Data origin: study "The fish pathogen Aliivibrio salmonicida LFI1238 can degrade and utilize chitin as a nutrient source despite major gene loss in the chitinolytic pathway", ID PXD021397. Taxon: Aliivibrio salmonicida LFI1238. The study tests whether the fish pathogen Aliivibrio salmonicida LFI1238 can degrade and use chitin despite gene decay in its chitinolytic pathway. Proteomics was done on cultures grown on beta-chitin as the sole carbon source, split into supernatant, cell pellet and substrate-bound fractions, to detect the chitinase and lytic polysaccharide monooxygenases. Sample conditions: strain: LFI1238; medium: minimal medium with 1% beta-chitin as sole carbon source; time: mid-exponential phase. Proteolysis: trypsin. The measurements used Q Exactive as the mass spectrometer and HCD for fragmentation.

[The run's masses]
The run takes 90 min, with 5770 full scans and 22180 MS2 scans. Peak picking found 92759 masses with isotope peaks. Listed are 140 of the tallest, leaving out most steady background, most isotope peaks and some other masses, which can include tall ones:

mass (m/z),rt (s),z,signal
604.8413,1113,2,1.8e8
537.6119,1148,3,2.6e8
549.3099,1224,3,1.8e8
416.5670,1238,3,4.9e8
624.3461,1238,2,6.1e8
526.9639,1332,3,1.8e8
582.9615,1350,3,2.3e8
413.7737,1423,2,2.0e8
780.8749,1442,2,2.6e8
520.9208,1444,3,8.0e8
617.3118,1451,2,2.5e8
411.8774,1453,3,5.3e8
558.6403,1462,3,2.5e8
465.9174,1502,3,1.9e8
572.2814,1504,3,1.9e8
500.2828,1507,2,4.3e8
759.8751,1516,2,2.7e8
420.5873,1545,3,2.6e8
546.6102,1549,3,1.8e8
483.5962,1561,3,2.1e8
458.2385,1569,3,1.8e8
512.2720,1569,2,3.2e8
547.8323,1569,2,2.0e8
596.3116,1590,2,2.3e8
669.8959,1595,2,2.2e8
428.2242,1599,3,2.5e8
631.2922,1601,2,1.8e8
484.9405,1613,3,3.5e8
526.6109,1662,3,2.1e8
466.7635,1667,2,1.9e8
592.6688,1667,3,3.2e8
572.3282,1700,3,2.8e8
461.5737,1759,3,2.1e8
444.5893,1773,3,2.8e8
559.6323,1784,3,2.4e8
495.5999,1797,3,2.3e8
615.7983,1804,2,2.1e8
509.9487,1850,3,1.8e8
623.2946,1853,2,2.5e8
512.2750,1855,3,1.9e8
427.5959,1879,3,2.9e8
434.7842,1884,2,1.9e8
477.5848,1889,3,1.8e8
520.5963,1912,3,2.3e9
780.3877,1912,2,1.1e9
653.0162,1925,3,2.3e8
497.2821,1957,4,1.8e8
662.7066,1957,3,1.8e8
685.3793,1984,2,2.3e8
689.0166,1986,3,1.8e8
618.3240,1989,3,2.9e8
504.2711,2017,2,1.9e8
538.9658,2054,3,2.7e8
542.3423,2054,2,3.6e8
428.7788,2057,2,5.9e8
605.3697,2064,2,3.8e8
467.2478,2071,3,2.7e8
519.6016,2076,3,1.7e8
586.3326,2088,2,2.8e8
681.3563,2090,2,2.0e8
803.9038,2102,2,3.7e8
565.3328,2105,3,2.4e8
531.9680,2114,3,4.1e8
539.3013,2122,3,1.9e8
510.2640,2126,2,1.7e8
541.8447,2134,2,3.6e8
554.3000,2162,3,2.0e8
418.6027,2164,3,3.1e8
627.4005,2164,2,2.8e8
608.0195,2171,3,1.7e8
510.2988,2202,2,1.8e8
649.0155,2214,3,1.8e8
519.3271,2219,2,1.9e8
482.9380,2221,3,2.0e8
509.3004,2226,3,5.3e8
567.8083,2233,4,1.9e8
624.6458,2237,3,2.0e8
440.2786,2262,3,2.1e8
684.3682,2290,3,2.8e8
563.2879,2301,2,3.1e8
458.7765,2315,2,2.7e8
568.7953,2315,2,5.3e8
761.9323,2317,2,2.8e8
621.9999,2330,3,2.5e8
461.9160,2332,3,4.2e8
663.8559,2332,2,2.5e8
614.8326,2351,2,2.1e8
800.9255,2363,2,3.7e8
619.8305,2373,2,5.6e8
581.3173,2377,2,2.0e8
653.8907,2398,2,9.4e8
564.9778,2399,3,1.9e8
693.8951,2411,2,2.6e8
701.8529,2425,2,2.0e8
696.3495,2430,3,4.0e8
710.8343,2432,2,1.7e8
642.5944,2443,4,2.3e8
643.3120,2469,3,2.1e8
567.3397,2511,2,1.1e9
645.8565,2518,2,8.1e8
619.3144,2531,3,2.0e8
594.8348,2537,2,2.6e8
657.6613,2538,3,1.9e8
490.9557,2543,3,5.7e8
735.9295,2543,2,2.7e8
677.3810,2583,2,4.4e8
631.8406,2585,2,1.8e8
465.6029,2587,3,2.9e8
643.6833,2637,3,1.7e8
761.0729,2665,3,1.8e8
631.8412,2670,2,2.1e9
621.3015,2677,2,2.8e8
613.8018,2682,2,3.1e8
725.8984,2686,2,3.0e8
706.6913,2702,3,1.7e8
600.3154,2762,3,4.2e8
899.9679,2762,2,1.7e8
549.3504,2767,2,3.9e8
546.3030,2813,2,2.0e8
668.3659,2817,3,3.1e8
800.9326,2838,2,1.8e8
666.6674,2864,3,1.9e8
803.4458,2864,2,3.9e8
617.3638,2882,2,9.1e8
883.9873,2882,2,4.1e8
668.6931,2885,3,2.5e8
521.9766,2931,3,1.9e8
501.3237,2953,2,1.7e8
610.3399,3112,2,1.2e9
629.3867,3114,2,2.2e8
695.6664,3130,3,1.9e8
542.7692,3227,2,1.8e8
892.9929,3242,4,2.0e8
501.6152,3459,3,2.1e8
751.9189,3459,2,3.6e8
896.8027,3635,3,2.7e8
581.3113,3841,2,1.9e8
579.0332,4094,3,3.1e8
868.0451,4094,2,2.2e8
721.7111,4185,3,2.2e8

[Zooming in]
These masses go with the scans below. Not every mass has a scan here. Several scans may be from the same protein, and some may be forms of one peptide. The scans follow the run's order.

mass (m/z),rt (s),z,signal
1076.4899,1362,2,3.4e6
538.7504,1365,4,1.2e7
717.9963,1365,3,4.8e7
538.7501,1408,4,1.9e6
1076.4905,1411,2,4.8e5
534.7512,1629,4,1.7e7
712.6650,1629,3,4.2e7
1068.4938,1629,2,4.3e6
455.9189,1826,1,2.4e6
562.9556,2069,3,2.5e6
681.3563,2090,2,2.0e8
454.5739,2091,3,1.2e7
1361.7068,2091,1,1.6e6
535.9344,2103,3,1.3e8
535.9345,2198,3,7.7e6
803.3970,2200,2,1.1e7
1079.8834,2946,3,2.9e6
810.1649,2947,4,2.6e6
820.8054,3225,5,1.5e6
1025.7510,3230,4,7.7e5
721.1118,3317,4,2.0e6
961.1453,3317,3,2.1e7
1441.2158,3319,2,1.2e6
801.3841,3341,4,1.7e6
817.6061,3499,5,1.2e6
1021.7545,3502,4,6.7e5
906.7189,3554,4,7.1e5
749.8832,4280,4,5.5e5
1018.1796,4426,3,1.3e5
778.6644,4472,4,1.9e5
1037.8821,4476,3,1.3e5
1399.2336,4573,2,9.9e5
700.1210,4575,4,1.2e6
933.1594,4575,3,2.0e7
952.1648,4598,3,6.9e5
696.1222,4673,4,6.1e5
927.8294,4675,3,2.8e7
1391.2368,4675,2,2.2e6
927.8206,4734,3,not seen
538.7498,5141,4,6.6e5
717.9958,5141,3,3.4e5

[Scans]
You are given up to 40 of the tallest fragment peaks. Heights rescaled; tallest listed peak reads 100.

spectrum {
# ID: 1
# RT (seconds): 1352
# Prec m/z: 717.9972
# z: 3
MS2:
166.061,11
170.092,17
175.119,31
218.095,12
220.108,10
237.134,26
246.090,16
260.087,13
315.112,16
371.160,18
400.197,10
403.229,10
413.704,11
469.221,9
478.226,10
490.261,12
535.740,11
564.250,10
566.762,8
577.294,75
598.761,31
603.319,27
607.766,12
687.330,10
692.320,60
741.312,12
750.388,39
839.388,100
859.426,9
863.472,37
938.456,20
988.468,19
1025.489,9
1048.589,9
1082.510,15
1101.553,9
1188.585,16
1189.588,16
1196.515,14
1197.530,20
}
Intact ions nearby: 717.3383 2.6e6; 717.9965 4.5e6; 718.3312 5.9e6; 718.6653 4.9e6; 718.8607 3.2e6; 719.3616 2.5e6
Annotation: 839.39 [y7], 577.29 [y5], 692.32 [y6], 598.76 [b11-H2O 2+], 175.12 [y1], 237.13 [b2], 1197.53 [y11], 938.46 [y8], 371.16 [b6 2+], 1082.51 [y10], 1196.52 [b11-H2O], 607.77 [b11 2+], 490.26 [y4], 741.31 [b6], 535.74 [b9 2+], 403.23 [y3], 478.23 [b8 2+], 564.25 [b10 2+], 400.20 [b3], 469.22 [b8-H2O 2+], 1025.49 [y9]
Peptide: VHYHGM(+15.99)LTDGSVFDSSVER - confident
Protein: Peptidyl-prolyl cis-trans isomerase (fklB, B6ELM8)
Looks chimeric with: SGDEGKLFGSIGNR (2+, m/z 718.86): 260.09 [b3], 603.32 [y6], 687.33 [b7], 750.39 [y7], 863.47 [y8], 1048.59 [y10]

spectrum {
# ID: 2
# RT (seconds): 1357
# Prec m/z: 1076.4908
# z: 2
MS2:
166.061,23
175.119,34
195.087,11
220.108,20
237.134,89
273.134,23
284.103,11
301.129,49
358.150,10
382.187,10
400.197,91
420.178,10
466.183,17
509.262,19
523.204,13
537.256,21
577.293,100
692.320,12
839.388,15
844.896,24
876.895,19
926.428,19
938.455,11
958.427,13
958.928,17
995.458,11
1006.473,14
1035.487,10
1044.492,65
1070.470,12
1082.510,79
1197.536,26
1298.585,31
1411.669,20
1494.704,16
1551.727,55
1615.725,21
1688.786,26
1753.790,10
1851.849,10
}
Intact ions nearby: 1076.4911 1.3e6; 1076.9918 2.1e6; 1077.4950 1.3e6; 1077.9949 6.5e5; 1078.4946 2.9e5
The same neutral mass as scan 1, at another charge and at about the same time. Shared peaks include scan 1's b3, y1, y5, y6, y7, y8, y10 and y11.
Annotation: 577.29 [y5], 400.20 [b3], 237.13 [b2], 1082.51 [y10], 1044.49 [p-CH4SO 2+], 1551.73 [y15-CH4SO], 301.13 [int(HY)], 175.12 [y1], 1298.59 [y12], 1688.79 [y16-CH4SO], 1197.54 [y11], 844.90 [y16-CH4SO 2+], 273.13 [int(HY-CO)], 537.26 [b4], 1615.73 [y15], 1411.67 [y13], 926.43 [y17-CH4SO 2+], 876.90 [y16 2+], 509.26 [a4], 958.93 [y17 2+ M+1], 1494.70 [y14-CH4SO], 839.39 [y7], 1006.47 [b9-CH4SO], 958.43 [y17 2+], 692.32 [y6], 1070.47 [b9], 195.09 [int(HG)], 938.46 [y8], 358.15 [int(YHG)], 382.19 [b3-H2O], 1851.85 [y17-CH4SO]
Peptide: VHYHGM(+15.99)LTDGSVFDSSVER - confident
Protein: Peptidyl-prolyl cis-trans isomerase (fklB, B6ELM8)

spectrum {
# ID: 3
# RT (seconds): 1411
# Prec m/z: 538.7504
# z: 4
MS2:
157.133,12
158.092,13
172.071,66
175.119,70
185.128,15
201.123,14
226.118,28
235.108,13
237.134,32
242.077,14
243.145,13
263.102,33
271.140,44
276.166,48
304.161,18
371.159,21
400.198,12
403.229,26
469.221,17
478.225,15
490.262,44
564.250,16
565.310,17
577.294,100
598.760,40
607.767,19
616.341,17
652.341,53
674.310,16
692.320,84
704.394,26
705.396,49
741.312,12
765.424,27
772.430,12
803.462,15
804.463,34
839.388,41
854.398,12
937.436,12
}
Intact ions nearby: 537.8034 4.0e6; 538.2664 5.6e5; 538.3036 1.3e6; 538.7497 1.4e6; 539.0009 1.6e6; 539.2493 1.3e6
Same neutral mass as scan 1, in a different charge state. Shared peaks include that scan's b10 2+, b11 2+, y1, y3, y4, y5, y6 and y7.
Annotation: 577.29 [y5], 692.32 [y6], 175.12 [y1], 490.26 [y4], 839.39 [y7], 598.76 [b11-H2O 2+], 263.10 [int(FD)], 237.13 [b2], 403.23 [y3], 371.16 [b6 2+], 607.77 [b11 2+], 304.16 [y2], 469.22 [b8-H2O 2+], 674.31 [y6-H2O], 564.25 [b10 2+], 478.23 [b8 2+], 235.11 [int(FD-CO)], 158.09 [y1-NH3], 400.20 [b3], 937.44 [b8-H2O], 741.31 [b6], 854.40 [b7]
Peptide: VHYHGM(+15.99)LTDGSVFDSSVER - confident
Protein: Peptidyl-prolyl cis-trans isomerase (fklB, B6ELM8)

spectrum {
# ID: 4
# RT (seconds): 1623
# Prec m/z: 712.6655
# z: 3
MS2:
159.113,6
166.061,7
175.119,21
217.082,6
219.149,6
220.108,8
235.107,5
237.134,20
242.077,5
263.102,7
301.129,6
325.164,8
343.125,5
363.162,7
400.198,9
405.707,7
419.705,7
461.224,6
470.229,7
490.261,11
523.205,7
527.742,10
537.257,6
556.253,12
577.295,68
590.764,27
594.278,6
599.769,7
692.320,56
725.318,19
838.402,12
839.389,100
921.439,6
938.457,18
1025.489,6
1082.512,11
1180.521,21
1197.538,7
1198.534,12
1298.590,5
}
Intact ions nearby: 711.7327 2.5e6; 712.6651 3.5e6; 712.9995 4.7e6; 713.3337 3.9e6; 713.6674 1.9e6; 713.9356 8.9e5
Against scan 2, this peptide measures about 15.99 Da lighter. The peaks in common include that scan's y1, y5, y6, y7, y8, y10, y11 and y12.
Annotation: 839.39 [y7], 577.30 [y5], 692.32 [y6], 590.76 [b11-H2O 2+], 1180.52 [b11-H2O], 175.12 [y1], 237.13 [b2], 725.32 [b6], 938.46 [y8], 838.40 [b7], 1198.53 [b11], 556.25 [b10 2+], 1082.51 [y10], 490.26 [y4], 527.74 [b9 2+], 400.20 [b3], 599.77 [b11 2+], 419.71 [b7 2+], 470.23 [b8 2+], 363.16 [b6 2+], 1197.54 [y11], 263.10 [int(FD)], 301.13 [int(HY)], 461.22 [b8-H2O 2+], 594.28 [b5], 217.08 [int(TD)], 1025.49 [y9], 537.26 [b4], 921.44 [b8-H2O], 1298.59 [y12], 235.11 [int(FD-CO)]
Peptide: VHYHGMLTDGSVFDSSVER - confident
Protein: Peptidyl-prolyl cis-trans isomerase (fklB, B6ELM8)

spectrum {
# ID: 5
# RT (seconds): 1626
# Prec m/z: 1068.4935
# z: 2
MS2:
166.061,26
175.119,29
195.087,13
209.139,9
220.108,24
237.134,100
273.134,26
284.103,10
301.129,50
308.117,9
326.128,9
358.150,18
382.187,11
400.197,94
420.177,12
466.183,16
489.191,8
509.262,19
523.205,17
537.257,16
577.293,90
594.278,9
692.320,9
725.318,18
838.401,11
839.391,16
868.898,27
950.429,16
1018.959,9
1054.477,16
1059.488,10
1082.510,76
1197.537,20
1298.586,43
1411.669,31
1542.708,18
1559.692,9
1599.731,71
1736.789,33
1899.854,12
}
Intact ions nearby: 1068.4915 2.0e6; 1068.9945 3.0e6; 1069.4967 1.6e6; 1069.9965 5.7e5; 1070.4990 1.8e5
Same neutral mass as scan 4, at another charge and at about the same time. Recurring here: that scan's b7, y1, y5, y6, y7, y10, y11 and y12.
Annotation: 237.13 [b2], 400.20 [b3], 577.29 [y5], 1082.51 [y10], 1599.73 [y15], 301.13 [int(HY)], 1298.59 [y12], 1736.79 [y16], 1411.67 [y13], 175.12 [y1], 868.90 [y16 2+], 273.13 [int(HY-CO)], 1197.54 [y11], 509.26 [a4], 358.15 [int(YHG)], 725.32 [b6], 1542.71 [y14], 839.39 [y7], 950.43 [y17 2+], 537.26 [b4], 1054.48 [b9], 195.09 [int(HG)], 1899.85 [y17], 382.19 [b3-H2O], 838.40 [b7], 1059.49 [p-H2O 2+], 326.13 [int(HGM)], 594.28 [b5], 1018.96 [y18 2+], 1559.69 [b14], 209.14 [a2], 692.32 [y6], 489.19 [int(YHGM)]
Peptide: VHYHGMLTDGSVFDSSVER - confident
Protein: Peptidyl-prolyl cis-trans isomerase (fklB, B6ELM8)

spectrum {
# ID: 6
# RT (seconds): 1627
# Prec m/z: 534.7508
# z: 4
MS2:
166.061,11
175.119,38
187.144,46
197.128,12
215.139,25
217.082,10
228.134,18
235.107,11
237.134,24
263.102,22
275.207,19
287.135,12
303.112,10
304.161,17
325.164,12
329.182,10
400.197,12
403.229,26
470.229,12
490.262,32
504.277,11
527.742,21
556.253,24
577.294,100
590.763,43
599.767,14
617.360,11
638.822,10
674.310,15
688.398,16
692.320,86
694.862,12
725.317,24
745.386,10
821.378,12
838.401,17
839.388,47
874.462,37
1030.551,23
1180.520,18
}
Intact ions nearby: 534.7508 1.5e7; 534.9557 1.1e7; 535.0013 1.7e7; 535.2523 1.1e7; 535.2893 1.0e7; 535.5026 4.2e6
The same neutral mass as scan 4, at another charge and at about the same time. The peaks in common include that scan's b9 2+, b10 2+, b11 2+, y1, y4, y5, y6 and y7.
Annotation: 577.29 [y5], 692.32 [y6], 839.39 [y7], 590.76 [b11-H2O 2+], 175.12 [y1], 490.26 [y4], 403.23 [y3], 556.25 [b10 2+], 725.32 [b6], 237.13 [b2], 263.10 [int(FD)], 527.74 [b9 2+], 1180.52 [b11-H2O], 838.40 [b7], 304.16 [y2], 674.31 [y6-H2O], 599.77 [b11 2+], 400.20 [b3], 470.23 [b8 2+], 821.38 [y7-H2O], 287.14 [y2-NH3], 235.11 [int(FD-CO)], 217.08 [int(TD)]
Peptide: VHYHGMLTDGSVFDSSVER - confident
Protein: Peptidyl-prolyl cis-trans isomerase (fklB, B6ELM8)
Looks chimeric with: ITLNMGVGEAINDKK (3+, m/z 534.96): 215.14 [b2], 275.21 [y2], 504.28 [y4], 617.36 [y5], 688.40 [y6], 874.46 [y8], 1030.55 [y10]

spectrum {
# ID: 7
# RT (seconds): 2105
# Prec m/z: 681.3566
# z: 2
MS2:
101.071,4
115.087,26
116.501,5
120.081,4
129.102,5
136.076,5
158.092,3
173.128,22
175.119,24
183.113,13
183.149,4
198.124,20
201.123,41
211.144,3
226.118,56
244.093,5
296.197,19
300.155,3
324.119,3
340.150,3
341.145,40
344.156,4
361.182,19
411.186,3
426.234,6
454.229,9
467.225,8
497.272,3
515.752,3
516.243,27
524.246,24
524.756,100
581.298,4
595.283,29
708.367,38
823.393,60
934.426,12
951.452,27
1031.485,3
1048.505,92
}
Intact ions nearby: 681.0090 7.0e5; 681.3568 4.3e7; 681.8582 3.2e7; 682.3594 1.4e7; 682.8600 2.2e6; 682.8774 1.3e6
Annotation: 524.76 [y9 2+], 1048.51 [y9], 823.39 [y7], 226.12 [int(PQ)], 201.12 [b2], 341.15 [int(PQD)], 708.37 [y6], 595.28 [y5], 516.24 [y9-NH3 2+], 951.45 [y8], 524.25 [y4], 175.12 [y1], 173.13 [a2], 198.12 [int(PQ-CO)], 361.18 [y3], 296.20 [b3-H2O], 183.11 [b2-H2O], 934.43 [y8-NH3], 454.23 [int(IPQD)], 467.23 [y8-H2O 2+], 426.23 [int(SIPQ)], 136.08 [Y immonium], 244.09 [int(QD)], 101.07 [Q immonium], 581.30 [y10 2+], 183.15 [int(IP-CO)], 344.16 [y3-NH3], 211.14 [int(IP)], 515.75 [y9-H2O 2+], 158.09 [y1-NH3], 1031.49 [y9-NH3], 300.16 [int(DLA)]
Peptide: LSIPQDLAYGER - confident
Protein: Peptidyl-prolyl cis-trans isomerase (fklB, B6ELM8)

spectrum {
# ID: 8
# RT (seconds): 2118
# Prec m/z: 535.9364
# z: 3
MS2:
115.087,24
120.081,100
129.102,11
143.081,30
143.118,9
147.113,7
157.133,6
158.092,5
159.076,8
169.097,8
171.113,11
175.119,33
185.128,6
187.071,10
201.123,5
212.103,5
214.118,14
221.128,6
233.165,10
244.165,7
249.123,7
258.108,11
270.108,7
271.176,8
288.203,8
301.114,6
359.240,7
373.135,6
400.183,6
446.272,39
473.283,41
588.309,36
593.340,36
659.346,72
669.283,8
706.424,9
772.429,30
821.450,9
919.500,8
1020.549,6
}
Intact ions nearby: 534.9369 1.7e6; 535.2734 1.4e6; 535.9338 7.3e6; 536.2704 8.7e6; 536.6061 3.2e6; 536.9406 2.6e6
Annotation: 120.08 [F immonium], 659.35 [y6], 473.28 [y4], 588.31 [y5], 175.12 [y1], 143.08 [b2], 772.43 [y7], 115.09 [a2], 214.12 [b3], 258.11 [int(AAD)], 187.07 [int(AD)], 288.20 [y2], 159.08 [int(AD-CO)], 669.28 [b8-H2O], 919.50 [y8], 271.18 [y2-NH3], 359.24 [y3], 249.12 [int(TF)], 157.13 [int(LA-CO)], 400.18 [b5], 221.13 [int(TF-CO)], 301.11 [int(ADN)], 373.14 [int(ADGE)], 1020.55 [y9], 185.13 [int(LA)], 158.09 [y1-NH3]
Peptide: AAAADGETFLADNALR - confident
Protein: Peptidyl-prolyl cis-trans isomerase (fklB, B6ELM8)
Looks chimeric with: VAASAEQEDLFGTIR (3+, m/z 536.27): 171.11 [b2], 446.27 [y4], 593.34 [y5], 706.42 [y6], 821.45 [y7]

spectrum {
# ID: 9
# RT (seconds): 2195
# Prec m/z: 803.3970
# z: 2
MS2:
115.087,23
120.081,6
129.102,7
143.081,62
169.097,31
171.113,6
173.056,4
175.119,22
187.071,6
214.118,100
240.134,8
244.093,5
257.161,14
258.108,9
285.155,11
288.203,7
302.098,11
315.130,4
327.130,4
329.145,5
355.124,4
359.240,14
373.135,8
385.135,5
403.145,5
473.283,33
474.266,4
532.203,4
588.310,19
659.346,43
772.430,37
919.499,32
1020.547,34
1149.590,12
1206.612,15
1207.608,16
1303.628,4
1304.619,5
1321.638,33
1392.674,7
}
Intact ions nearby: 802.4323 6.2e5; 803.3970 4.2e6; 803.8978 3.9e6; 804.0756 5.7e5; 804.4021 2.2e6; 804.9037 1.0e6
The same neutral mass as scan 8, in a different charge state. The peaks in common include scan 8's y2, y3, y4, y5, y6, y7, y8 and y9.
Annotation: 214.12 [b3], 143.08 [b2], 659.35 [y6], 772.43 [y7], 1020.55 [y9], 473.28 [y4], 1321.64 [y12], 919.50 [y8], 115.09 [a2], 175.12 [y1], 588.31 [y5], 1207.61 [y11 M+1], 1206.61 [y11], 257.16 [a4], 359.24 [y3], 1149.59 [y10], 285.16 [b4], 302.10 [int(DGE)], 258.11 [int(AAD)], 373.14 [int(ADGE)], 1392.67 [y13], 288.20 [y2], 120.08 [F immonium], 187.07 [int(AD)], 244.09 [int(ADG)], 403.15 [int(DGET)], 1304.62 [y12-NH3], 329.15 [int(AAAD)], 315.13 [int(AADG)], 173.06 [int(DG)], 1303.63 [y12-H2O]
Peptide: AAAADGETFLADNALR - confident
Protein: Peptidyl-prolyl cis-trans isomerase (fklB, B6ELM8)

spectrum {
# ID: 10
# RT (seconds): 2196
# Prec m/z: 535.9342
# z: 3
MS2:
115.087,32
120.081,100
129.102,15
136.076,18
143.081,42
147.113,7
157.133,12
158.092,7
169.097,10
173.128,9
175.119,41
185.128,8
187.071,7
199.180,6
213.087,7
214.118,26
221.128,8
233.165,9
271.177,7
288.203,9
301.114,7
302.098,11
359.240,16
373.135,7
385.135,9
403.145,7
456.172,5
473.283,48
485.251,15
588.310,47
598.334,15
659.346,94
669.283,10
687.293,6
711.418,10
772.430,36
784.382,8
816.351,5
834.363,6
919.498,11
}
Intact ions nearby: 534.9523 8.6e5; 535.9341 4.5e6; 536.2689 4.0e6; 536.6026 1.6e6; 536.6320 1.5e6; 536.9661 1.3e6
Same neutral mass as scan 9, in a different charge state and at about the same time. Recurring here: scan 9's y1, y2, y3, y4, y5, y6, y7 and y8.
Annotation: 120.08 [F immonium], 659.35 [y6], 473.28 [y4], 588.31 [y5], 143.08 [b2], 175.12 [y1], 772.43 [y7], 115.09 [a2], 214.12 [b3], 359.24 [y3], 157.13 [int(LA-CO)], 919.50 [y8], 302.10 [int(DGE)], 669.28 [b8-H2O], 288.20 [y2], 185.13 [int(LA)], 301.11 [int(ADN)], 158.09 [y1-NH3], 187.07 [int(AD)], 403.15 [int(DGET)], 373.14 [int(ADGE)], 271.18 [y2-NH3], 834.36 [b9], 687.29 [b8], 816.35 [b9-H2O]
Peptide: AAAADGETFLADNALR - confident
Protein: Peptidyl-prolyl cis-trans isomerase (fklB, B6ELM8)

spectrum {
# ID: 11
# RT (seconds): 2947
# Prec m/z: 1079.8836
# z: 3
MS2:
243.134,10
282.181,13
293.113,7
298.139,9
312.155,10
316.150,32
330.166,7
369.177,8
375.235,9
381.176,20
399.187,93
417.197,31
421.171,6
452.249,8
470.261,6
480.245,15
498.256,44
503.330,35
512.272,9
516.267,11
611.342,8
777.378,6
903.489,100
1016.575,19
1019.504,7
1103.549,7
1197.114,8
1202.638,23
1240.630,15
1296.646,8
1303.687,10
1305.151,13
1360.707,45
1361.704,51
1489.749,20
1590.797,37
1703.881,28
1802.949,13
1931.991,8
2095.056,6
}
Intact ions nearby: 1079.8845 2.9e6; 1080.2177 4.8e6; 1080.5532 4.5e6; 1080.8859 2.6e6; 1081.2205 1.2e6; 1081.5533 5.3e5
Annotation: 903.49 [y8], 399.19 [b4-H2O], 1361.70 [y25 2+], 1360.71 [y13], 498.26 [b5-H2O], 1590.80 [y15], 503.33 [y4], 316.15 [b3], 417.20 [b4], 1703.88 [y16], 1202.64 [y11], 1489.75 [y14], 1016.58 [y9], 1240.63 [y23 2+], 1305.15 [y24 2+], 1802.95 [y17], 516.27 [b5], 312.16 [int(EVT-H2O)], 1303.69 [y12], 243.13 [int(LE)], 298.14 [b3-H2O], 375.24 [y3], 452.25 [y8 2+], 1197.11 [y22 2+], 611.34 [b6-H2O], 1931.99 [y18], 1296.65 [y24-NH3 2+], 330.17 [int(EVT)], 293.11 [int(YE)], 1103.55 [y20-NH3 2+], 421.17 [int(QYE)], 2095.06 [y19]
Peptide: SEVTVLESGLQYEVLTEGTGEIPTSDKTVR - confident
Protein: Peptidyl-prolyl cis-trans isomerase (fklB, B6ELM8)

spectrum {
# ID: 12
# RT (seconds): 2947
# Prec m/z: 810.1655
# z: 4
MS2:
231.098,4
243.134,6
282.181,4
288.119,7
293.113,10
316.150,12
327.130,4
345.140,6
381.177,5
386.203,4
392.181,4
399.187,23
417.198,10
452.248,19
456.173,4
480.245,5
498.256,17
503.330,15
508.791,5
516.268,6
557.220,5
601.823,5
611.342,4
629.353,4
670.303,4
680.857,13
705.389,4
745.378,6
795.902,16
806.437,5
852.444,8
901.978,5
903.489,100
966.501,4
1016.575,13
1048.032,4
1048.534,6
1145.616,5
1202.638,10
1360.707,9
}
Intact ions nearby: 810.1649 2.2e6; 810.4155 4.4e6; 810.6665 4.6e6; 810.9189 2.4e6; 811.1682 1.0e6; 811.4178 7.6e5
Same neutral mass as scan 11, at another charge and at about the same time. Recurring here: that scan's b4, b5, y4, y8, y8 2+, y9, y11 and y13.
Annotation: 903.49 [y8], 399.19 [b4-H2O], 452.25 [y8 2+], 498.26 [b5-H2O], 795.90 [y15 2+], 503.33 [y4], 1016.58 [y9], 680.86 [y13 2+], 316.15 [b3], 417.20 [b4], 1202.64 [y11], 293.11 [int(YE)], 1360.71 [y13], 852.44 [y16 2+], 288.12 [int(TEG)], 345.14 [int(EGTG)], 745.38 [y14 2+], 243.13 [int(LE)], 1048.53 [y19 2+ M+1], 516.27 [b5], 806.44 [y7], 901.98 [y17 2+], 601.82 [y11 2+], 1145.62 [y10], 508.79 [y9 2+], 966.50 [y18 2+], 705.39 [y6], 386.20 [int(SGLQ)], 1048.03 [y19 2+], 231.10 [int(TE)], 392.18 [int(YEV)], 611.34 [b6-H2O], 629.35 [b6]
Peptide: SEVTVLESGLQYEVLTEGTGEIPTSDKTVR - confident
Protein: Peptidyl-prolyl cis-trans isomerase (fklB, B6ELM8)

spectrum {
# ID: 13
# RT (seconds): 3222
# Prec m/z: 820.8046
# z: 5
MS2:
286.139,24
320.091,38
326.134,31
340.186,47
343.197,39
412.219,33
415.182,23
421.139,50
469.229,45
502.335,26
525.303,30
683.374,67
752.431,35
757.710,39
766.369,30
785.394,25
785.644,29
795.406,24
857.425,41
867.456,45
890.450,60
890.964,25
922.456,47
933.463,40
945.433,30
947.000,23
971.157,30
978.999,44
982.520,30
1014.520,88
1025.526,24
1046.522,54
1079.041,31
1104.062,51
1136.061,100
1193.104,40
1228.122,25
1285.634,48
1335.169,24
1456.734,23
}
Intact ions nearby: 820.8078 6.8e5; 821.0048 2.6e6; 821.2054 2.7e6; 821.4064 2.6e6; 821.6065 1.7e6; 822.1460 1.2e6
Annotation: 1136.06 [y20 2+], 1014.52 [y18 2+], 683.37 [b8-H2O], 890.45 [y24 3+], 1046.52 [y28 3+], 1104.06 [y20-CH4SO 2+], 421.14 [int(TGDM(+15.99))], 1285.63 [y23 2+], 922.46 [y16 2+], 340.19 [int(PEI)], 469.23 [int(PEIE)], 979.00 [y17 2+], 857.43 [y23 3+], 933.46 [y25 3+], 343.20 [b4], 757.71 [y20 3+], 320.09 [int(GDM(+15.99))], 412.22 [b5-H2O], 1079.04 [y19 2+], 525.30 [b6-H2O], 945.43 [b10-H2O], 982.52 [y18-CH4SO 2+], 766.37 [y13 2+], 971.16 [y26 3+], 1228.12 [y22 2+], 795.41 [y21 3+], 286.14 [int(VDA)], 1335.17 [y24 2+], 947.00 [y17-CH4SO 2+], 415.18 [int(EVDA)]
Peptide: GIATSLTGDM(+15.99)PEIEVDAINEALQALHM(+15.99)RAEETRAEASK - probable
Protein: Peptidyl-prolyl cis-trans isomerase (fklB, B6ELM8)

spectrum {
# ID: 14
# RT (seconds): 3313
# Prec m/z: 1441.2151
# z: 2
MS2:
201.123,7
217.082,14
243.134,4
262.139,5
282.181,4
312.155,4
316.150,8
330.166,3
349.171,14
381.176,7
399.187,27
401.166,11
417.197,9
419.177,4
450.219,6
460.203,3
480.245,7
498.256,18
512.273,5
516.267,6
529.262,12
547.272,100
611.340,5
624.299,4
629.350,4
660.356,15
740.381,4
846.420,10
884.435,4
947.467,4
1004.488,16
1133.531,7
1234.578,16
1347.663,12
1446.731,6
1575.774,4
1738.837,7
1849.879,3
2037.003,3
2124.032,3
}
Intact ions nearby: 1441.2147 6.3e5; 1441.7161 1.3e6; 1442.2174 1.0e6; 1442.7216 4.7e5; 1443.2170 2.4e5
Against scan 11, this peptide measures about 356.21 Da lighter. Recurring here: scan 11's b3, b4 and b5. Moved by the same mass: scan 11's y8 to 547.27 (y5 here), y9 to 660.36 (y6 here), y11 to 846.42 (y8 here), y12 to 947.47 (y9 here), y13 to 1004.49 (y10 here).
Annotation: 547.27 [y5], 399.19 [b4-H2O], 498.26 [b5-H2O], 1004.49 [y10], 1234.58 [y12], 660.36 [y6], 349.17 [y3], 217.08 [b2], 529.26 [y5-H2O], 1347.66 [y13], 401.17 [int(PTSD)], 846.42 [y8], 417.20 [b4], 316.15 [b3], 1133.53 [y11], 201.12 [int(VT)], 1738.84 [y16], 516.27 [b5], 1446.73 [y14], 450.22 [y4], 611.34 [b6-H2O], 262.14 [y2], 1575.77 [y15], 243.13 [int(LE)], 740.38 [b7-H2O], 947.47 [y9], 312.16 [int(EVT-H2O)], 884.44 [b9-H2O], 629.35 [b6], 2124.03 [y20], 330.17 [int(EVT)], 2037.00 [y19], 1849.88 [y17-NH3]
Peptide: SEVTVLESGLQYEVLTEGTGEIPTSDK - confident
Protein: Peptidyl-prolyl cis-trans isomerase (fklB, B6ELM8)

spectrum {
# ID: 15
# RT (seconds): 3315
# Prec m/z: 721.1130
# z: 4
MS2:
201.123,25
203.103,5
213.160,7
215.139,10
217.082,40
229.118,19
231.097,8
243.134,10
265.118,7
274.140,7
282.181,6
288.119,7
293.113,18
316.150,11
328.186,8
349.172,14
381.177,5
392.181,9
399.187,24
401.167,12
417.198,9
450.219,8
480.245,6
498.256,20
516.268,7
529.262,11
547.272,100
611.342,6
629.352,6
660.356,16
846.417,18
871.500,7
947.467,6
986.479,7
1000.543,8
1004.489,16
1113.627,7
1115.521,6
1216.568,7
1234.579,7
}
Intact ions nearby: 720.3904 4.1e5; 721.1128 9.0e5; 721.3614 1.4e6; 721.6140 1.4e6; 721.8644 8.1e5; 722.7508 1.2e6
The same neutral mass as scan 14, at another charge and at about the same time. The peaks in common include that scan's y3, y4, y5, y6, y8, y9, y10 and y12.
Annotation: 547.27 [y5], 217.08 [b2], 201.12 [int(VT)], 399.19 [b4-H2O], 498.26 [b5-H2O], 229.12 [int(EV)], 293.11 [int(YE)], 846.42 [y8], 660.36 [y6], 1004.49 [y10], 349.17 [y3], 401.17 [int(PTSD)], 316.15 [b3], 529.26 [y5-H2O], 243.13 [int(LE)], 215.14 [int(LT)], 417.20 [b4], 392.18 [int(YEV)], 231.10 [int(TE)], 450.22 [y4], 1216.57 [y12-H2O], 274.14 [y5 2+], 265.12 [int(YE-CO)], 213.16 [int(VL)], 288.12 [int(TEG)], 986.48 [y10-H2O], 516.27 [b5], 1234.58 [y12], 947.47 [y9], 629.35 [b6], 611.34 [b6-H2O], 1115.52 [y11-H2O], 203.10 [int(TE-CO)]
Peptide: SEVTVLESGLQYEVLTEGTGEIPTSDK - confident
Protein: Peptidyl-prolyl cis-trans isomerase (fklB, B6ELM8)

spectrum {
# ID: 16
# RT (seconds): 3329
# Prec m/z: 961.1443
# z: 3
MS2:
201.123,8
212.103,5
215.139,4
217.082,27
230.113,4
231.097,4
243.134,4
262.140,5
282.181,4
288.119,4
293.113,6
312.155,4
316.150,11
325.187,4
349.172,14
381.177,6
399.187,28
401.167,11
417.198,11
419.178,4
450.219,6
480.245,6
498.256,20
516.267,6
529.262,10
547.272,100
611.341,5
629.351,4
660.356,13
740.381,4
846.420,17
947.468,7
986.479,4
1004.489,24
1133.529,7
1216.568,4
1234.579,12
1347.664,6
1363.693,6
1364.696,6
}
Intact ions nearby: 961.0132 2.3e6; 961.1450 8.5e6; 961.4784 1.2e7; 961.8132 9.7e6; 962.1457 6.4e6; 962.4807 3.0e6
Same neutral mass as scan 14, at another charge and at about the same time. The peaks in common include scan 14's y5, y6, y8, y9, y10, y11, y12 and y13.
Annotation: 547.27 [y5], 399.19 [b4-H2O], 217.08 [b2], 1004.49 [y10], 498.26 [b5-H2O], 846.42 [y8], 349.17 [y3], 660.36 [y6], 1234.58 [y12], 401.17 [int(PTSD)], 316.15 [b3], 417.20 [b4], 529.26 [y5-H2O], 201.12 [int(VT)], 1133.53 [y11], 947.47 [y9], 516.27 [b5], 1347.66 [y13], 450.22 [y4], 293.11 [int(YE)], 611.34 [b6-H2O], 262.14 [y2], 288.12 [int(TEG)], 215.14 [int(LT)], 986.48 [y10-H2O], 243.13 [int(LE)], 231.10 [int(TE)], 1216.57 [y12-H2O], 629.35 [b6], 740.38 [b7-H2O]
Peptide: SEVTVLESGLQYEVLTEGTGEIPTSDK - confident
Protein: Peptidyl-prolyl cis-trans isomerase (fklB, B6ELM8)

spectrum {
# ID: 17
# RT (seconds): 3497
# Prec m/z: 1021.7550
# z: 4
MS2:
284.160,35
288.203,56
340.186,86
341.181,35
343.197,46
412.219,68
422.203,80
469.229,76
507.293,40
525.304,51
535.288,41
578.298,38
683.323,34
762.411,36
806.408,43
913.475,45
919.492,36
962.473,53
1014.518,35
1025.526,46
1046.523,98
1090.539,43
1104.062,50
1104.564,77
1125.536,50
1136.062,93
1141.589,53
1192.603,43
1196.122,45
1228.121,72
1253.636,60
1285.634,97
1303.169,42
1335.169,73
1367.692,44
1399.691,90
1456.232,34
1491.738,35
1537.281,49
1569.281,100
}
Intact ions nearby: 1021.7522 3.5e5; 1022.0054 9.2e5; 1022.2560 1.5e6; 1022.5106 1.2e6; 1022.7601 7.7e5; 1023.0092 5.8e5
Compared with scan 13, this peptide measures about 16.00 Da lighter. The peaks in common include scan 13's b4, y18 2+, y20 2+, y22 2+, y23 2+, y24 2+ and y28 3+.
Annotation: 1569.28 [y28 2+], 1046.52 [y28 3+], 1285.63 [y23 2+], 1136.06 [y20 2+], 1399.69 [y25 2+], 340.19 [int(PEI)], 1104.56 [y20-CH4SO 2+ M+1], 469.23 [int(PEIE)], 1335.17 [y24 2+], 1228.12 [y22 2+], 412.22 [b5-H2O], 1253.64 [y23-CH4SO 2+], 525.30 [b6-H2O], 1104.06 [y20-CH4SO 2+], 1537.28 [y28-CH4SO 2+], 343.20 [b4], 1196.12 [y22-CH4SO 2+], 1367.69 [y25-CH4SO 2+], 1192.60 [y21 2+], 1303.17 [y24-CH4SO 2+], 762.41 [y7], 1014.52 [y18 2+], 683.32 [int(PEIEVD)], 1456.23 [y26 2+]
Peptide: GIATSLTGDMPEIEVDAINEALQALHM(+15.99)RAEETRAEASK - probable
Protein: Peptidyl-prolyl cis-trans isomerase (fklB, B6ELM8)

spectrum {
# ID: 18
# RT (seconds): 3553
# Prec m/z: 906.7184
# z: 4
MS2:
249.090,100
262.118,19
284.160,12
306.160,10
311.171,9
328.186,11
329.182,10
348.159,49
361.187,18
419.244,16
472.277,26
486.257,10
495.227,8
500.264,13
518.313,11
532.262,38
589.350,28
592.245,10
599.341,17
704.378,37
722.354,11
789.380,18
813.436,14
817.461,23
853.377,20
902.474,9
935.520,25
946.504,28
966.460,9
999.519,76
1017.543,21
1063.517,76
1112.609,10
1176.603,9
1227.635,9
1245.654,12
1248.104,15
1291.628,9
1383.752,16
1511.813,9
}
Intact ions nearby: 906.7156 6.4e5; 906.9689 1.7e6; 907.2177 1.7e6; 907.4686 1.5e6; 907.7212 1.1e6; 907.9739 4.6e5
Annotation: nothing assigned
Peptide: none found

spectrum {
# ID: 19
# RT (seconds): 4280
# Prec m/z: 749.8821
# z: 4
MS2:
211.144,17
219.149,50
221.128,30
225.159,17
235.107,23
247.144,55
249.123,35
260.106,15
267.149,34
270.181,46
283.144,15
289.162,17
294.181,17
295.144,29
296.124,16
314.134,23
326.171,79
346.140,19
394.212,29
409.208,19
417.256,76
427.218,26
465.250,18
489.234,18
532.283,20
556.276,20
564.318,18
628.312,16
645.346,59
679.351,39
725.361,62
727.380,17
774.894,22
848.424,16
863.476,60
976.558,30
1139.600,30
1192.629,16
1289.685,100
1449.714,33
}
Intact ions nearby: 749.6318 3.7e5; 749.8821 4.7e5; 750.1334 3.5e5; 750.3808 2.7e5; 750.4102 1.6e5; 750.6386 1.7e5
Annotation: nothing assigned
Peptide: no peptide assigned

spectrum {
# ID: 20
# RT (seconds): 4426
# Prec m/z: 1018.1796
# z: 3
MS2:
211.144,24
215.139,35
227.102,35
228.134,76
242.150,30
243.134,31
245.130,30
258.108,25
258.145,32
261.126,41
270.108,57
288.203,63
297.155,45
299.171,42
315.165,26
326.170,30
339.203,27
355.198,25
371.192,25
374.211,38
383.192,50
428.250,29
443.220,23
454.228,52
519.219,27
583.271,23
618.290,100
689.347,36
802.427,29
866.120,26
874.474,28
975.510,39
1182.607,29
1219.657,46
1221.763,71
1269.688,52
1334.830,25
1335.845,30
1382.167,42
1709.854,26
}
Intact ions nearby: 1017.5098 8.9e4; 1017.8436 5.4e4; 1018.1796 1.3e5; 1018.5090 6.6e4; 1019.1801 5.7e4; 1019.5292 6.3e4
Annotation: 228.13 [b2], 299.17 [b3], 1182.61 [y10], 1709.85 [y15], 443.22 [y3]
Peptide: (+57.02)-GIATSLTGDMPEIEVDAINEALQALHMR - possible
Protein: Peptidyl-prolyl cis-trans isomerase (fklB, B6ELM8), if the peptide is right

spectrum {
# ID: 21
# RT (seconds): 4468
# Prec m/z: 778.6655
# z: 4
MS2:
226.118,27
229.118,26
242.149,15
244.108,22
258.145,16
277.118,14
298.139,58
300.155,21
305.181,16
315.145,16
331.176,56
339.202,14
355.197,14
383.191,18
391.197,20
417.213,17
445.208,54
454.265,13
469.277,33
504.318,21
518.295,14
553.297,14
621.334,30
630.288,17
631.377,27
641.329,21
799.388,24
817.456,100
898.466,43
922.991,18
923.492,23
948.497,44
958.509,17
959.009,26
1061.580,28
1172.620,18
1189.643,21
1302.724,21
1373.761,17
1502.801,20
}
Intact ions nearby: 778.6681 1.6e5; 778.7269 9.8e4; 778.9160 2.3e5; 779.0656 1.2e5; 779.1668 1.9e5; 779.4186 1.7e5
Annotation: 817.46 [y7], 298.14 [int(PAE)], 331.18 [y2-H2O], 445.21 [int(PAEF)], 948.50 [y8], 469.28 [int(PVGSK)], 621.33 [y5], 1061.58 [y9], 959.01 [y17 2+ M+1], 923.49 [y16 2+ M+1], 300.16 [int(VEA)], 1189.64 [y10], 1302.72 [y11], 641.33 [int(PAEFPV)], 1502.80 [y13], 922.99 [y16 2+], 1172.62 [y10-NH3], 630.29 [b6], 1373.76 [y12], 958.51 [y17 2+], 315.15 [int(AGW)], 258.15 [int(VTG)], 242.15 [int(IAG)], 355.20 [int(PVTG)], 454.27 [int(PVTGV)]
Peptide: GQPAEFPVTGVIAGWVEALQLMPVGSKW(+15.99)K - probable
Protein: Peptidyl-prolyl cis-trans isomerase (fklB, B6ELM8)

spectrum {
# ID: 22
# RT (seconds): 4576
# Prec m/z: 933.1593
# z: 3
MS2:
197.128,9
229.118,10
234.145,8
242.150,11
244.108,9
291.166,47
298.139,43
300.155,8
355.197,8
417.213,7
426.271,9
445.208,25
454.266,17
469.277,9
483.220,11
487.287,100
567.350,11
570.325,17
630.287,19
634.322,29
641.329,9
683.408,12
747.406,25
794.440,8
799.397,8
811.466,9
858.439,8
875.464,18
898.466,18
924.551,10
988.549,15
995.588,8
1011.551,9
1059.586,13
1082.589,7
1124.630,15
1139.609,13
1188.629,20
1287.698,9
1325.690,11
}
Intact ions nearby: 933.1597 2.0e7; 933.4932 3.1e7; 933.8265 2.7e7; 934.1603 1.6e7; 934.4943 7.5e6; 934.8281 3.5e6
Relative to scan 21, this peptide measures about 314.18 Da lighter. Recurring here: scan 21's b6. Shifted by that mass: that scan's y8 to 634.32 (y6 here), y9 to 747.41 (y7 here), y10 to 875.46 (y8 here), y11 to 988.55 (y9 here), y12 to 1059.59 (y10 here).
Annotation: 487.29 [y5], 291.17 [y3], 298.14 [int(PAE)], 634.32 [y6], 445.21 [int(PAEF)], 747.41 [y7], 1188.63 [y11], 630.29 [b6], 875.46 [y8], 570.33 [y6-CH4SO], 454.27 [int(PVTGV)], 1124.63 [y11-CH4SO], 988.55 [y9], 1059.59 [y10], 683.41 [y7-CH4SO], 567.35 [int(PVTGVI)], 483.22 [b5], 242.15 [int(LQ)], 229.12 [int(VE)], 924.55 [y9-CH4SO], 811.47 [y8-CH4SO], 244.11 [int(GW)], 1287.70 [y12], 469.28 [y5-H2O], 641.33 [int(PAEFPV)], 197.13 [int(PV)], 426.27 [int(ALQL)], 858.44 [y8-NH3], 995.59 [y10-CH4SO], 234.15 [y2], 355.20 [int(PVTG)], 300.16 [int(VEA)]
Peptide: GQPAEFPVTGVIAGWVEALQLM(+15.99)PVGSK - probable
Protein: Peptidyl-prolyl cis-trans isomerase (fklB, B6ELM8)

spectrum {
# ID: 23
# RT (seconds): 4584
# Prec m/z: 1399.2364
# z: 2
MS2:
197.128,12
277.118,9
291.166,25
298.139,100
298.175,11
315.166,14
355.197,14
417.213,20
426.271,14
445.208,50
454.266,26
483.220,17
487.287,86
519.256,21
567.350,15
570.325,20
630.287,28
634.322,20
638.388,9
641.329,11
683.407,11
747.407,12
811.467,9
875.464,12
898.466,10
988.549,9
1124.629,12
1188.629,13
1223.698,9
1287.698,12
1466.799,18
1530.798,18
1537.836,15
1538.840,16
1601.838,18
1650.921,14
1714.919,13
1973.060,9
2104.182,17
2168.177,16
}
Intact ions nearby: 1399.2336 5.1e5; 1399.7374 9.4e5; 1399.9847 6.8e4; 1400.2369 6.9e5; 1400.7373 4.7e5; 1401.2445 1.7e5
Same neutral mass as scan 22, at another charge and at about the same time. Shared peaks include scan 22's y3, y5, y6, y7, y8, y9, y11 and y12.
Annotation: 298.14 [int(PAE)], 487.29 [y5], 445.21 [int(PAEF)], 630.29 [b6], 454.27 [int(PVTGV)], 291.17 [y3], 634.32 [y6], 570.33 [y6-CH4SO], 1601.84 [y15], 1530.80 [y14], 1466.80 [y14-CH4SO], 483.22 [b5], 2104.18 [y21-CH4SO], 1538.84 [y15-CH4SO M+1], 2168.18 [y21], 1537.84 [y15-CH4SO], 567.35 [int(PVTGVI)], 1650.92 [y16-CH4SO], 355.20 [int(PVTG)], 426.27 [int(ALQL)], 1714.92 [y16], 1188.63 [y11], 747.41 [y7], 1287.70 [y12], 1124.63 [y11-CH4SO], 875.46 [y8], 641.33 [int(PAEFPV)], 298.18 [int(PVT)], 683.41 [y7-CH4SO], 1223.70 [y12-CH4SO], 988.55 [y9], 811.47 [y8-CH4SO]
Peptide: GQPAEFPVTGVIAGWVEALQLM(+15.99)PVGSK - confident
Protein: Peptidyl-prolyl cis-trans isomerase (fklB, B6ELM8)

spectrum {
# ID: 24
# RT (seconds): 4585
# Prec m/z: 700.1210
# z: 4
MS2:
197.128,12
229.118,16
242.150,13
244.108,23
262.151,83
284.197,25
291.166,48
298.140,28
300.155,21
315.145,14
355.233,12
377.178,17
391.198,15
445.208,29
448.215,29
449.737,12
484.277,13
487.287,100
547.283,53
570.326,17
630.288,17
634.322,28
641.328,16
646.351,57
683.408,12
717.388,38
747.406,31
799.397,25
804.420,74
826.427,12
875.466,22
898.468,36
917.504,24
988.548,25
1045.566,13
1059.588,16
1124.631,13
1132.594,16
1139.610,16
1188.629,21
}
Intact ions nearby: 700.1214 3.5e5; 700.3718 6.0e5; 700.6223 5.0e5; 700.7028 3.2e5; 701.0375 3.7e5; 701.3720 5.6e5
Same neutral mass as scan 22, at another charge and at about the same time. The peaks in common include scan 22's y3, y5, y6, y7, y8, y9, y10 and y11.
Annotation: 487.29 [y5], 291.17 [y3], 747.41 [y7], 445.21 [int(PAEF)], 298.14 [int(PAE)], 634.32 [y6], 988.55 [y9], 284.20 [int(VIA)], 875.47 [y8], 300.16 [int(VEA)], 1188.63 [y11], 630.29 [b6], 570.33 [y6-CH4SO], 1059.59 [y10], 641.33 [int(PAEFPV)], 315.15 [int(AGW)], 242.15 [int(IAG)], 1124.63 [y11-CH4SO], 683.41 [y7-CH4SO], 355.23 [int(LQL)]
Peptide: GQPAEFPVTGVIAGWVEALQLM(+15.99)PVGSK - probable
Protein: Peptidyl-prolyl cis-trans isomerase (fklB, B6ELM8)

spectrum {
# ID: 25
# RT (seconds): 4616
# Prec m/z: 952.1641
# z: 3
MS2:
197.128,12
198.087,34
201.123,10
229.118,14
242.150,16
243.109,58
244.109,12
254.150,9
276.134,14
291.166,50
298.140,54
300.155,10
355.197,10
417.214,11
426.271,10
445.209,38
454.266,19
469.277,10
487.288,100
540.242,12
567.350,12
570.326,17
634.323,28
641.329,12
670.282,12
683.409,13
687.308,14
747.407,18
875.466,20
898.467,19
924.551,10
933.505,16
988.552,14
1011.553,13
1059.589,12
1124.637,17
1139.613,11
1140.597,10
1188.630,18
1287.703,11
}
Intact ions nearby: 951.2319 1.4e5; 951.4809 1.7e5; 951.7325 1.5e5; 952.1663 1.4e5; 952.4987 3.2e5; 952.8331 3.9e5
Annotation: 487.29 [y5], 243.11 [b2], 298.14 [int(PAE)], 291.17 [y3], 445.21 [int(PAEF)], 634.32 [y6], 875.47 [y8], 454.27 [int(PVTGV)], 747.41 [y7], 1188.63 [y11], 1124.64 [y11-CH4SO], 570.33 [y6-CH4SO], 242.15 [int(LQ)], 687.31 [b6], 229.12 [int(VE)], 988.55 [y9], 683.41 [y7-CH4SO], 567.35 [int(PVTGVI)], 1059.59 [y10], 670.28 [b6-NH3], 641.33 [int(PAEFPV)], 540.24 [b5], 244.11 [int(GW)], 197.13 [int(PV)], 1287.70 [y12], 300.16 [int(VEA)], 426.27 [int(ALQL)], 469.28 [y5-H2O], 201.12 [int(VT)], 924.55 [y9-CH4SO], 355.20 [int(PVTG)], 254.15 [int(PVG)]
Peptide: (+57.02)-GQPAEFPVTGVIAGWVEALQLM(+15.99)PVGSK - unlikely
Protein: Peptidyl-prolyl cis-trans isomerase (fklB, B6ELM8), if the peptide is right

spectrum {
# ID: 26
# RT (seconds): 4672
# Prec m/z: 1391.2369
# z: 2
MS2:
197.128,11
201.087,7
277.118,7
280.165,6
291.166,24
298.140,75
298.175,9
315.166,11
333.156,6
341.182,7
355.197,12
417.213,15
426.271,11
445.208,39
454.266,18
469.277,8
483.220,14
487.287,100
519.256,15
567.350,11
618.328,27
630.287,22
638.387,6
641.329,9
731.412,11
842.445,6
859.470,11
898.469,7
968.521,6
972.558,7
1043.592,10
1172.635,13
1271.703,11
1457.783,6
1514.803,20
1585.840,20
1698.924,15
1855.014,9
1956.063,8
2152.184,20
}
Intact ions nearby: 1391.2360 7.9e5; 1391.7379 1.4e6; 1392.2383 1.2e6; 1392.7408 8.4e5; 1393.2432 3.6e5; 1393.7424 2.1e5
Compared with scan 24, the neutral mass is about 16.00 Da lighter. Shared peaks include scan 24's b6, y3 and y5. Shifted by that mass: scan 24's y6 to 618.33, y7 to 731.41, y8 to 859.47, y9 to 972.56, y10 to 1043.59.
Annotation: 487.29 [y5], 298.14 [int(PAE)], 445.21 [int(PAEF)], 618.33 [y6], 291.17 [y3], 630.29 [b6], 1514.80 [y14], 2152.18 [y21], 1585.84 [y15], 454.27 [int(PVTGV)], 1698.92 [y16], 483.22 [b5], 1172.64 [y11], 355.20 [int(PVTG)], 567.35 [int(PVTGVI)], 731.41 [y7], 426.27 [int(ALQL)], 197.13 [int(PV)], 859.47 [y8], 1271.70 [y12], 1043.59 [y10], 1855.01 [y18], 298.18 [int(PVT)], 641.33 [int(PAEFPV)], 469.28 [y5-H2O], 1956.06 [y19], 972.56 [y9], 201.09 [int(AE)], 277.12 [int(EF)], 341.18 [int(PVGS)], 842.45 [y8-NH3], 1457.78 [y13], 280.17 [int(PVT-H2O)]
Peptide: GQPAEFPVTGVIAGWVEALQLMPVGSK - confident
Protein: Peptidyl-prolyl cis-trans isomerase (fklB, B6ELM8)

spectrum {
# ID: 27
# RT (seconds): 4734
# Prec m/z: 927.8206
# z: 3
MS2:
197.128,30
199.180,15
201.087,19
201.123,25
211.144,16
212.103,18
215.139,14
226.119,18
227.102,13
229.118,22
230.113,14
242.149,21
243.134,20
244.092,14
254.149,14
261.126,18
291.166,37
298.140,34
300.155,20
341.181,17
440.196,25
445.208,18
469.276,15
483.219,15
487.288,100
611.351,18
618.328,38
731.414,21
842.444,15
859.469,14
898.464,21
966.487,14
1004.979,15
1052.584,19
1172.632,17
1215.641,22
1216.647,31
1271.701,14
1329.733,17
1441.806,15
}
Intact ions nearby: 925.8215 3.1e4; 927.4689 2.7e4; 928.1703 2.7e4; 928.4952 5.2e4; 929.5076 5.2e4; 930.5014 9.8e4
Same neutral mass as scan 26, at another charge. Recurring here: that scan's b5, y3, y5, y6, y7, y8, y11 and y12.
Annotation: 487.29 [y5], 618.33 [y6], 291.17 [y3], 298.14 [int(PAE)], 731.41 [y7], 242.15 [int(IAG)], 300.16 [int(VEA)], 445.21 [int(PAEF)], 1172.63 [y11], 341.18 [int(PVGS)], 483.22 [b5], 469.28 [y5-H2O], 842.44 [y8-NH3], 254.15 [int(PVG)], 859.47 [y8], 1271.70 [y12]
Peptide: GQPAEFPVTGVIAGWVEALQLMPVGSK - probable
Protein: Peptidyl-prolyl cis-trans isomerase (fklB, B6ELM8)

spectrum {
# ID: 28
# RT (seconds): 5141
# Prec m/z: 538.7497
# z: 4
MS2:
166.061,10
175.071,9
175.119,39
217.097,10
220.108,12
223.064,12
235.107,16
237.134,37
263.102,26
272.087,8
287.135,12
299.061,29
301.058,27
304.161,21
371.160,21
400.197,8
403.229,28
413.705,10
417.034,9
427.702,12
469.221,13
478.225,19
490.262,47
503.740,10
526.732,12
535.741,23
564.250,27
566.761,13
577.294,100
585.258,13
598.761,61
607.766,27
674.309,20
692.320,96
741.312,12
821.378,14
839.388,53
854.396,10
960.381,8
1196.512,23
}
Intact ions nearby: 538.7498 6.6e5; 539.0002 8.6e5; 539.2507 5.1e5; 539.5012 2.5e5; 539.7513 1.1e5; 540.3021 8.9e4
The same neutral mass as scan 1, in a different charge state, but 63 min later. The peaks in common include that scan's b10 2+, b11 2+, y1, y3, y4, y5, y6 and y7.
Annotation: 577.29 [y5], 692.32 [y6], 598.76 [b11-H2O 2+], 839.39 [y7], 490.26 [y4], 175.12 [y1], 237.13 [b2], 403.23 [y3], 607.77 [b11 2+], 564.25 [b10 2+], 263.10 [int(FD)], 535.74 [b9 2+], 1196.51 [b11-H2O], 304.16 [y2], 371.16 [b6 2+], 674.31 [y6-H2O], 478.23 [b8 2+], 235.11 [int(FD-CO)], 821.38 [y7-H2O], 469.22 [b8-H2O 2+], 427.70 [b7 2+], 741.31 [b6], 287.14 [y2-NH3], 526.73 [b9-H2O 2+], 854.40 [b7], 175.07 [int(SS)], 400.20 [b3]
Peptide: VHYHGM(+15.99)LTDGSVFDSSVER - confident
Protein: Peptidyl-prolyl cis-trans isomerase (fklB, B6ELM8)

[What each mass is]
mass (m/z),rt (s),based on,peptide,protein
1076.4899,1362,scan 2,VHYHGM(+15.99)LTDGSVFDSSVER,fklB
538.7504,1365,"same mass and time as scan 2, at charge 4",VHYHGM(+15.99)LTDGSVFDSSVER,fklB
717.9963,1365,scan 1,VHYHGM(+15.99)LTDGSVFDSSVER,fklB
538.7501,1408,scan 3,VHYHGM(+15.99)LTDGSVFDSSVER,fklB
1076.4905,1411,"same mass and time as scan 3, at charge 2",VHYHGM(+15.99)LTDGSVFDSSVER,fklB
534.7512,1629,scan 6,VHYHGMLTDGSVFDSSVER,fklB
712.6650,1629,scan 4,VHYHGMLTDGSVFDSSVER,fklB
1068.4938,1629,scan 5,VHYHGMLTDGSVFDSSVER,fklB
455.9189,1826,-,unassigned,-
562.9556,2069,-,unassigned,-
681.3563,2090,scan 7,LSIPQDLAYGER,fklB
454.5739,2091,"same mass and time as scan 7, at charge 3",LSIPQDLAYGER,fklB
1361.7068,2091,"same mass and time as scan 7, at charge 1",LSIPQDLAYGER,fklB
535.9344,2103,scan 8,AAAADGETFLADNALR,fklB
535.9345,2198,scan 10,AAAADGETFLADNALR,fklB
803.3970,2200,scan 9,AAAADGETFLADNALR,fklB
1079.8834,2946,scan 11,SEVTVLESGLQYEVLTEGTGEIPTSDKTVR,fklB
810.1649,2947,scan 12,SEVTVLESGLQYEVLTEGTGEIPTSDKTVR,fklB
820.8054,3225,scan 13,GIATSLTGDM(+15.99)PEIEVDAINEALQALHM(+15.99)RAEETRAEASK,fklB
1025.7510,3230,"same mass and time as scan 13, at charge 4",GIATSLTGDM(+15.99)PEIEVDAINEALQALHM(+15.99)RAEETRAEASK,fklB
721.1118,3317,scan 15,SEVTVLESGLQYEVLTEGTGEIPTSDK,fklB
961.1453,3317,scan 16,SEVTVLESGLQYEVLTEGTGEIPTSDK,fklB
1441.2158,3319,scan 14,SEVTVLESGLQYEVLTEGTGEIPTSDK,fklB
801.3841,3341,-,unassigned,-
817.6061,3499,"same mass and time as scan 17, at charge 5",GIATSLTGDMPEIEVDAINEALQALHM(+15.99)RAEETRAEASK,fklB
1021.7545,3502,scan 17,GIATSLTGDMPEIEVDAINEALQALHM(+15.99)RAEETRAEASK,fklB
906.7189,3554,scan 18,unassigned,-
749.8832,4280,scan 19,unassigned,-
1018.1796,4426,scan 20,(+57.02)-GIATSLTGDMPEIEVDAINEALQALHMR (only a guess),"fklB, if the peptide is right"
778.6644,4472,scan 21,GQPAEFPVTGVIAGWVEALQLMPVGSKW(+15.99)K,fklB
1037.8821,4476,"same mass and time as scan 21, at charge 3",GQPAEFPVTGVIAGWVEALQLMPVGSKW(+15.99)K,fklB
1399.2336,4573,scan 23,GQPAEFPVTGVIAGWVEALQLM(+15.99)PVGSK,fklB
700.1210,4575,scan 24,GQPAEFPVTGVIAGWVEALQLM(+15.99)PVGSK,fklB
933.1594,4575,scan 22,GQPAEFPVTGVIAGWVEALQLM(+15.99)PVGSK,fklB
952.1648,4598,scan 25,(+57.02)-GQPAEFPVTGVIAGWVEALQLM(+15.99)PVGSK (only a guess),"fklB, if the peptide is right"
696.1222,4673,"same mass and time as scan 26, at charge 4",GQPAEFPVTGVIAGWVEALQLMPVGSK,fklB
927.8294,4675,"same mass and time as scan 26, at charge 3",GQPAEFPVTGVIAGWVEALQLMPVGSK,fklB
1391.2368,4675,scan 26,GQPAEFPVTGVIAGWVEALQLMPVGSK,fklB
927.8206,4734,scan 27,GQPAEFPVTGVIAGWVEALQLMPVGSK,fklB
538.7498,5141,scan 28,VHYHGM(+15.99)LTDGSVFDSSVER,fklB
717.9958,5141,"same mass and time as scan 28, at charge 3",VHYHGM(+15.99)LTDGSVFDSSVER,fklB

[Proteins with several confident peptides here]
- Scans 1, 2, 3, 4, 5, 6, 7, 8, 9, 10, 11, 12, 13, 14, 15, 16, 17, 21, 22, 23, 24, 26, 27 and 28: 8 peptides of Peptidyl-prolyl cis-trans isomerase (fklB, B6ELM8). These scans cover residues 41-184 of its 206 residues. Scans 20 and 25 may belong here too.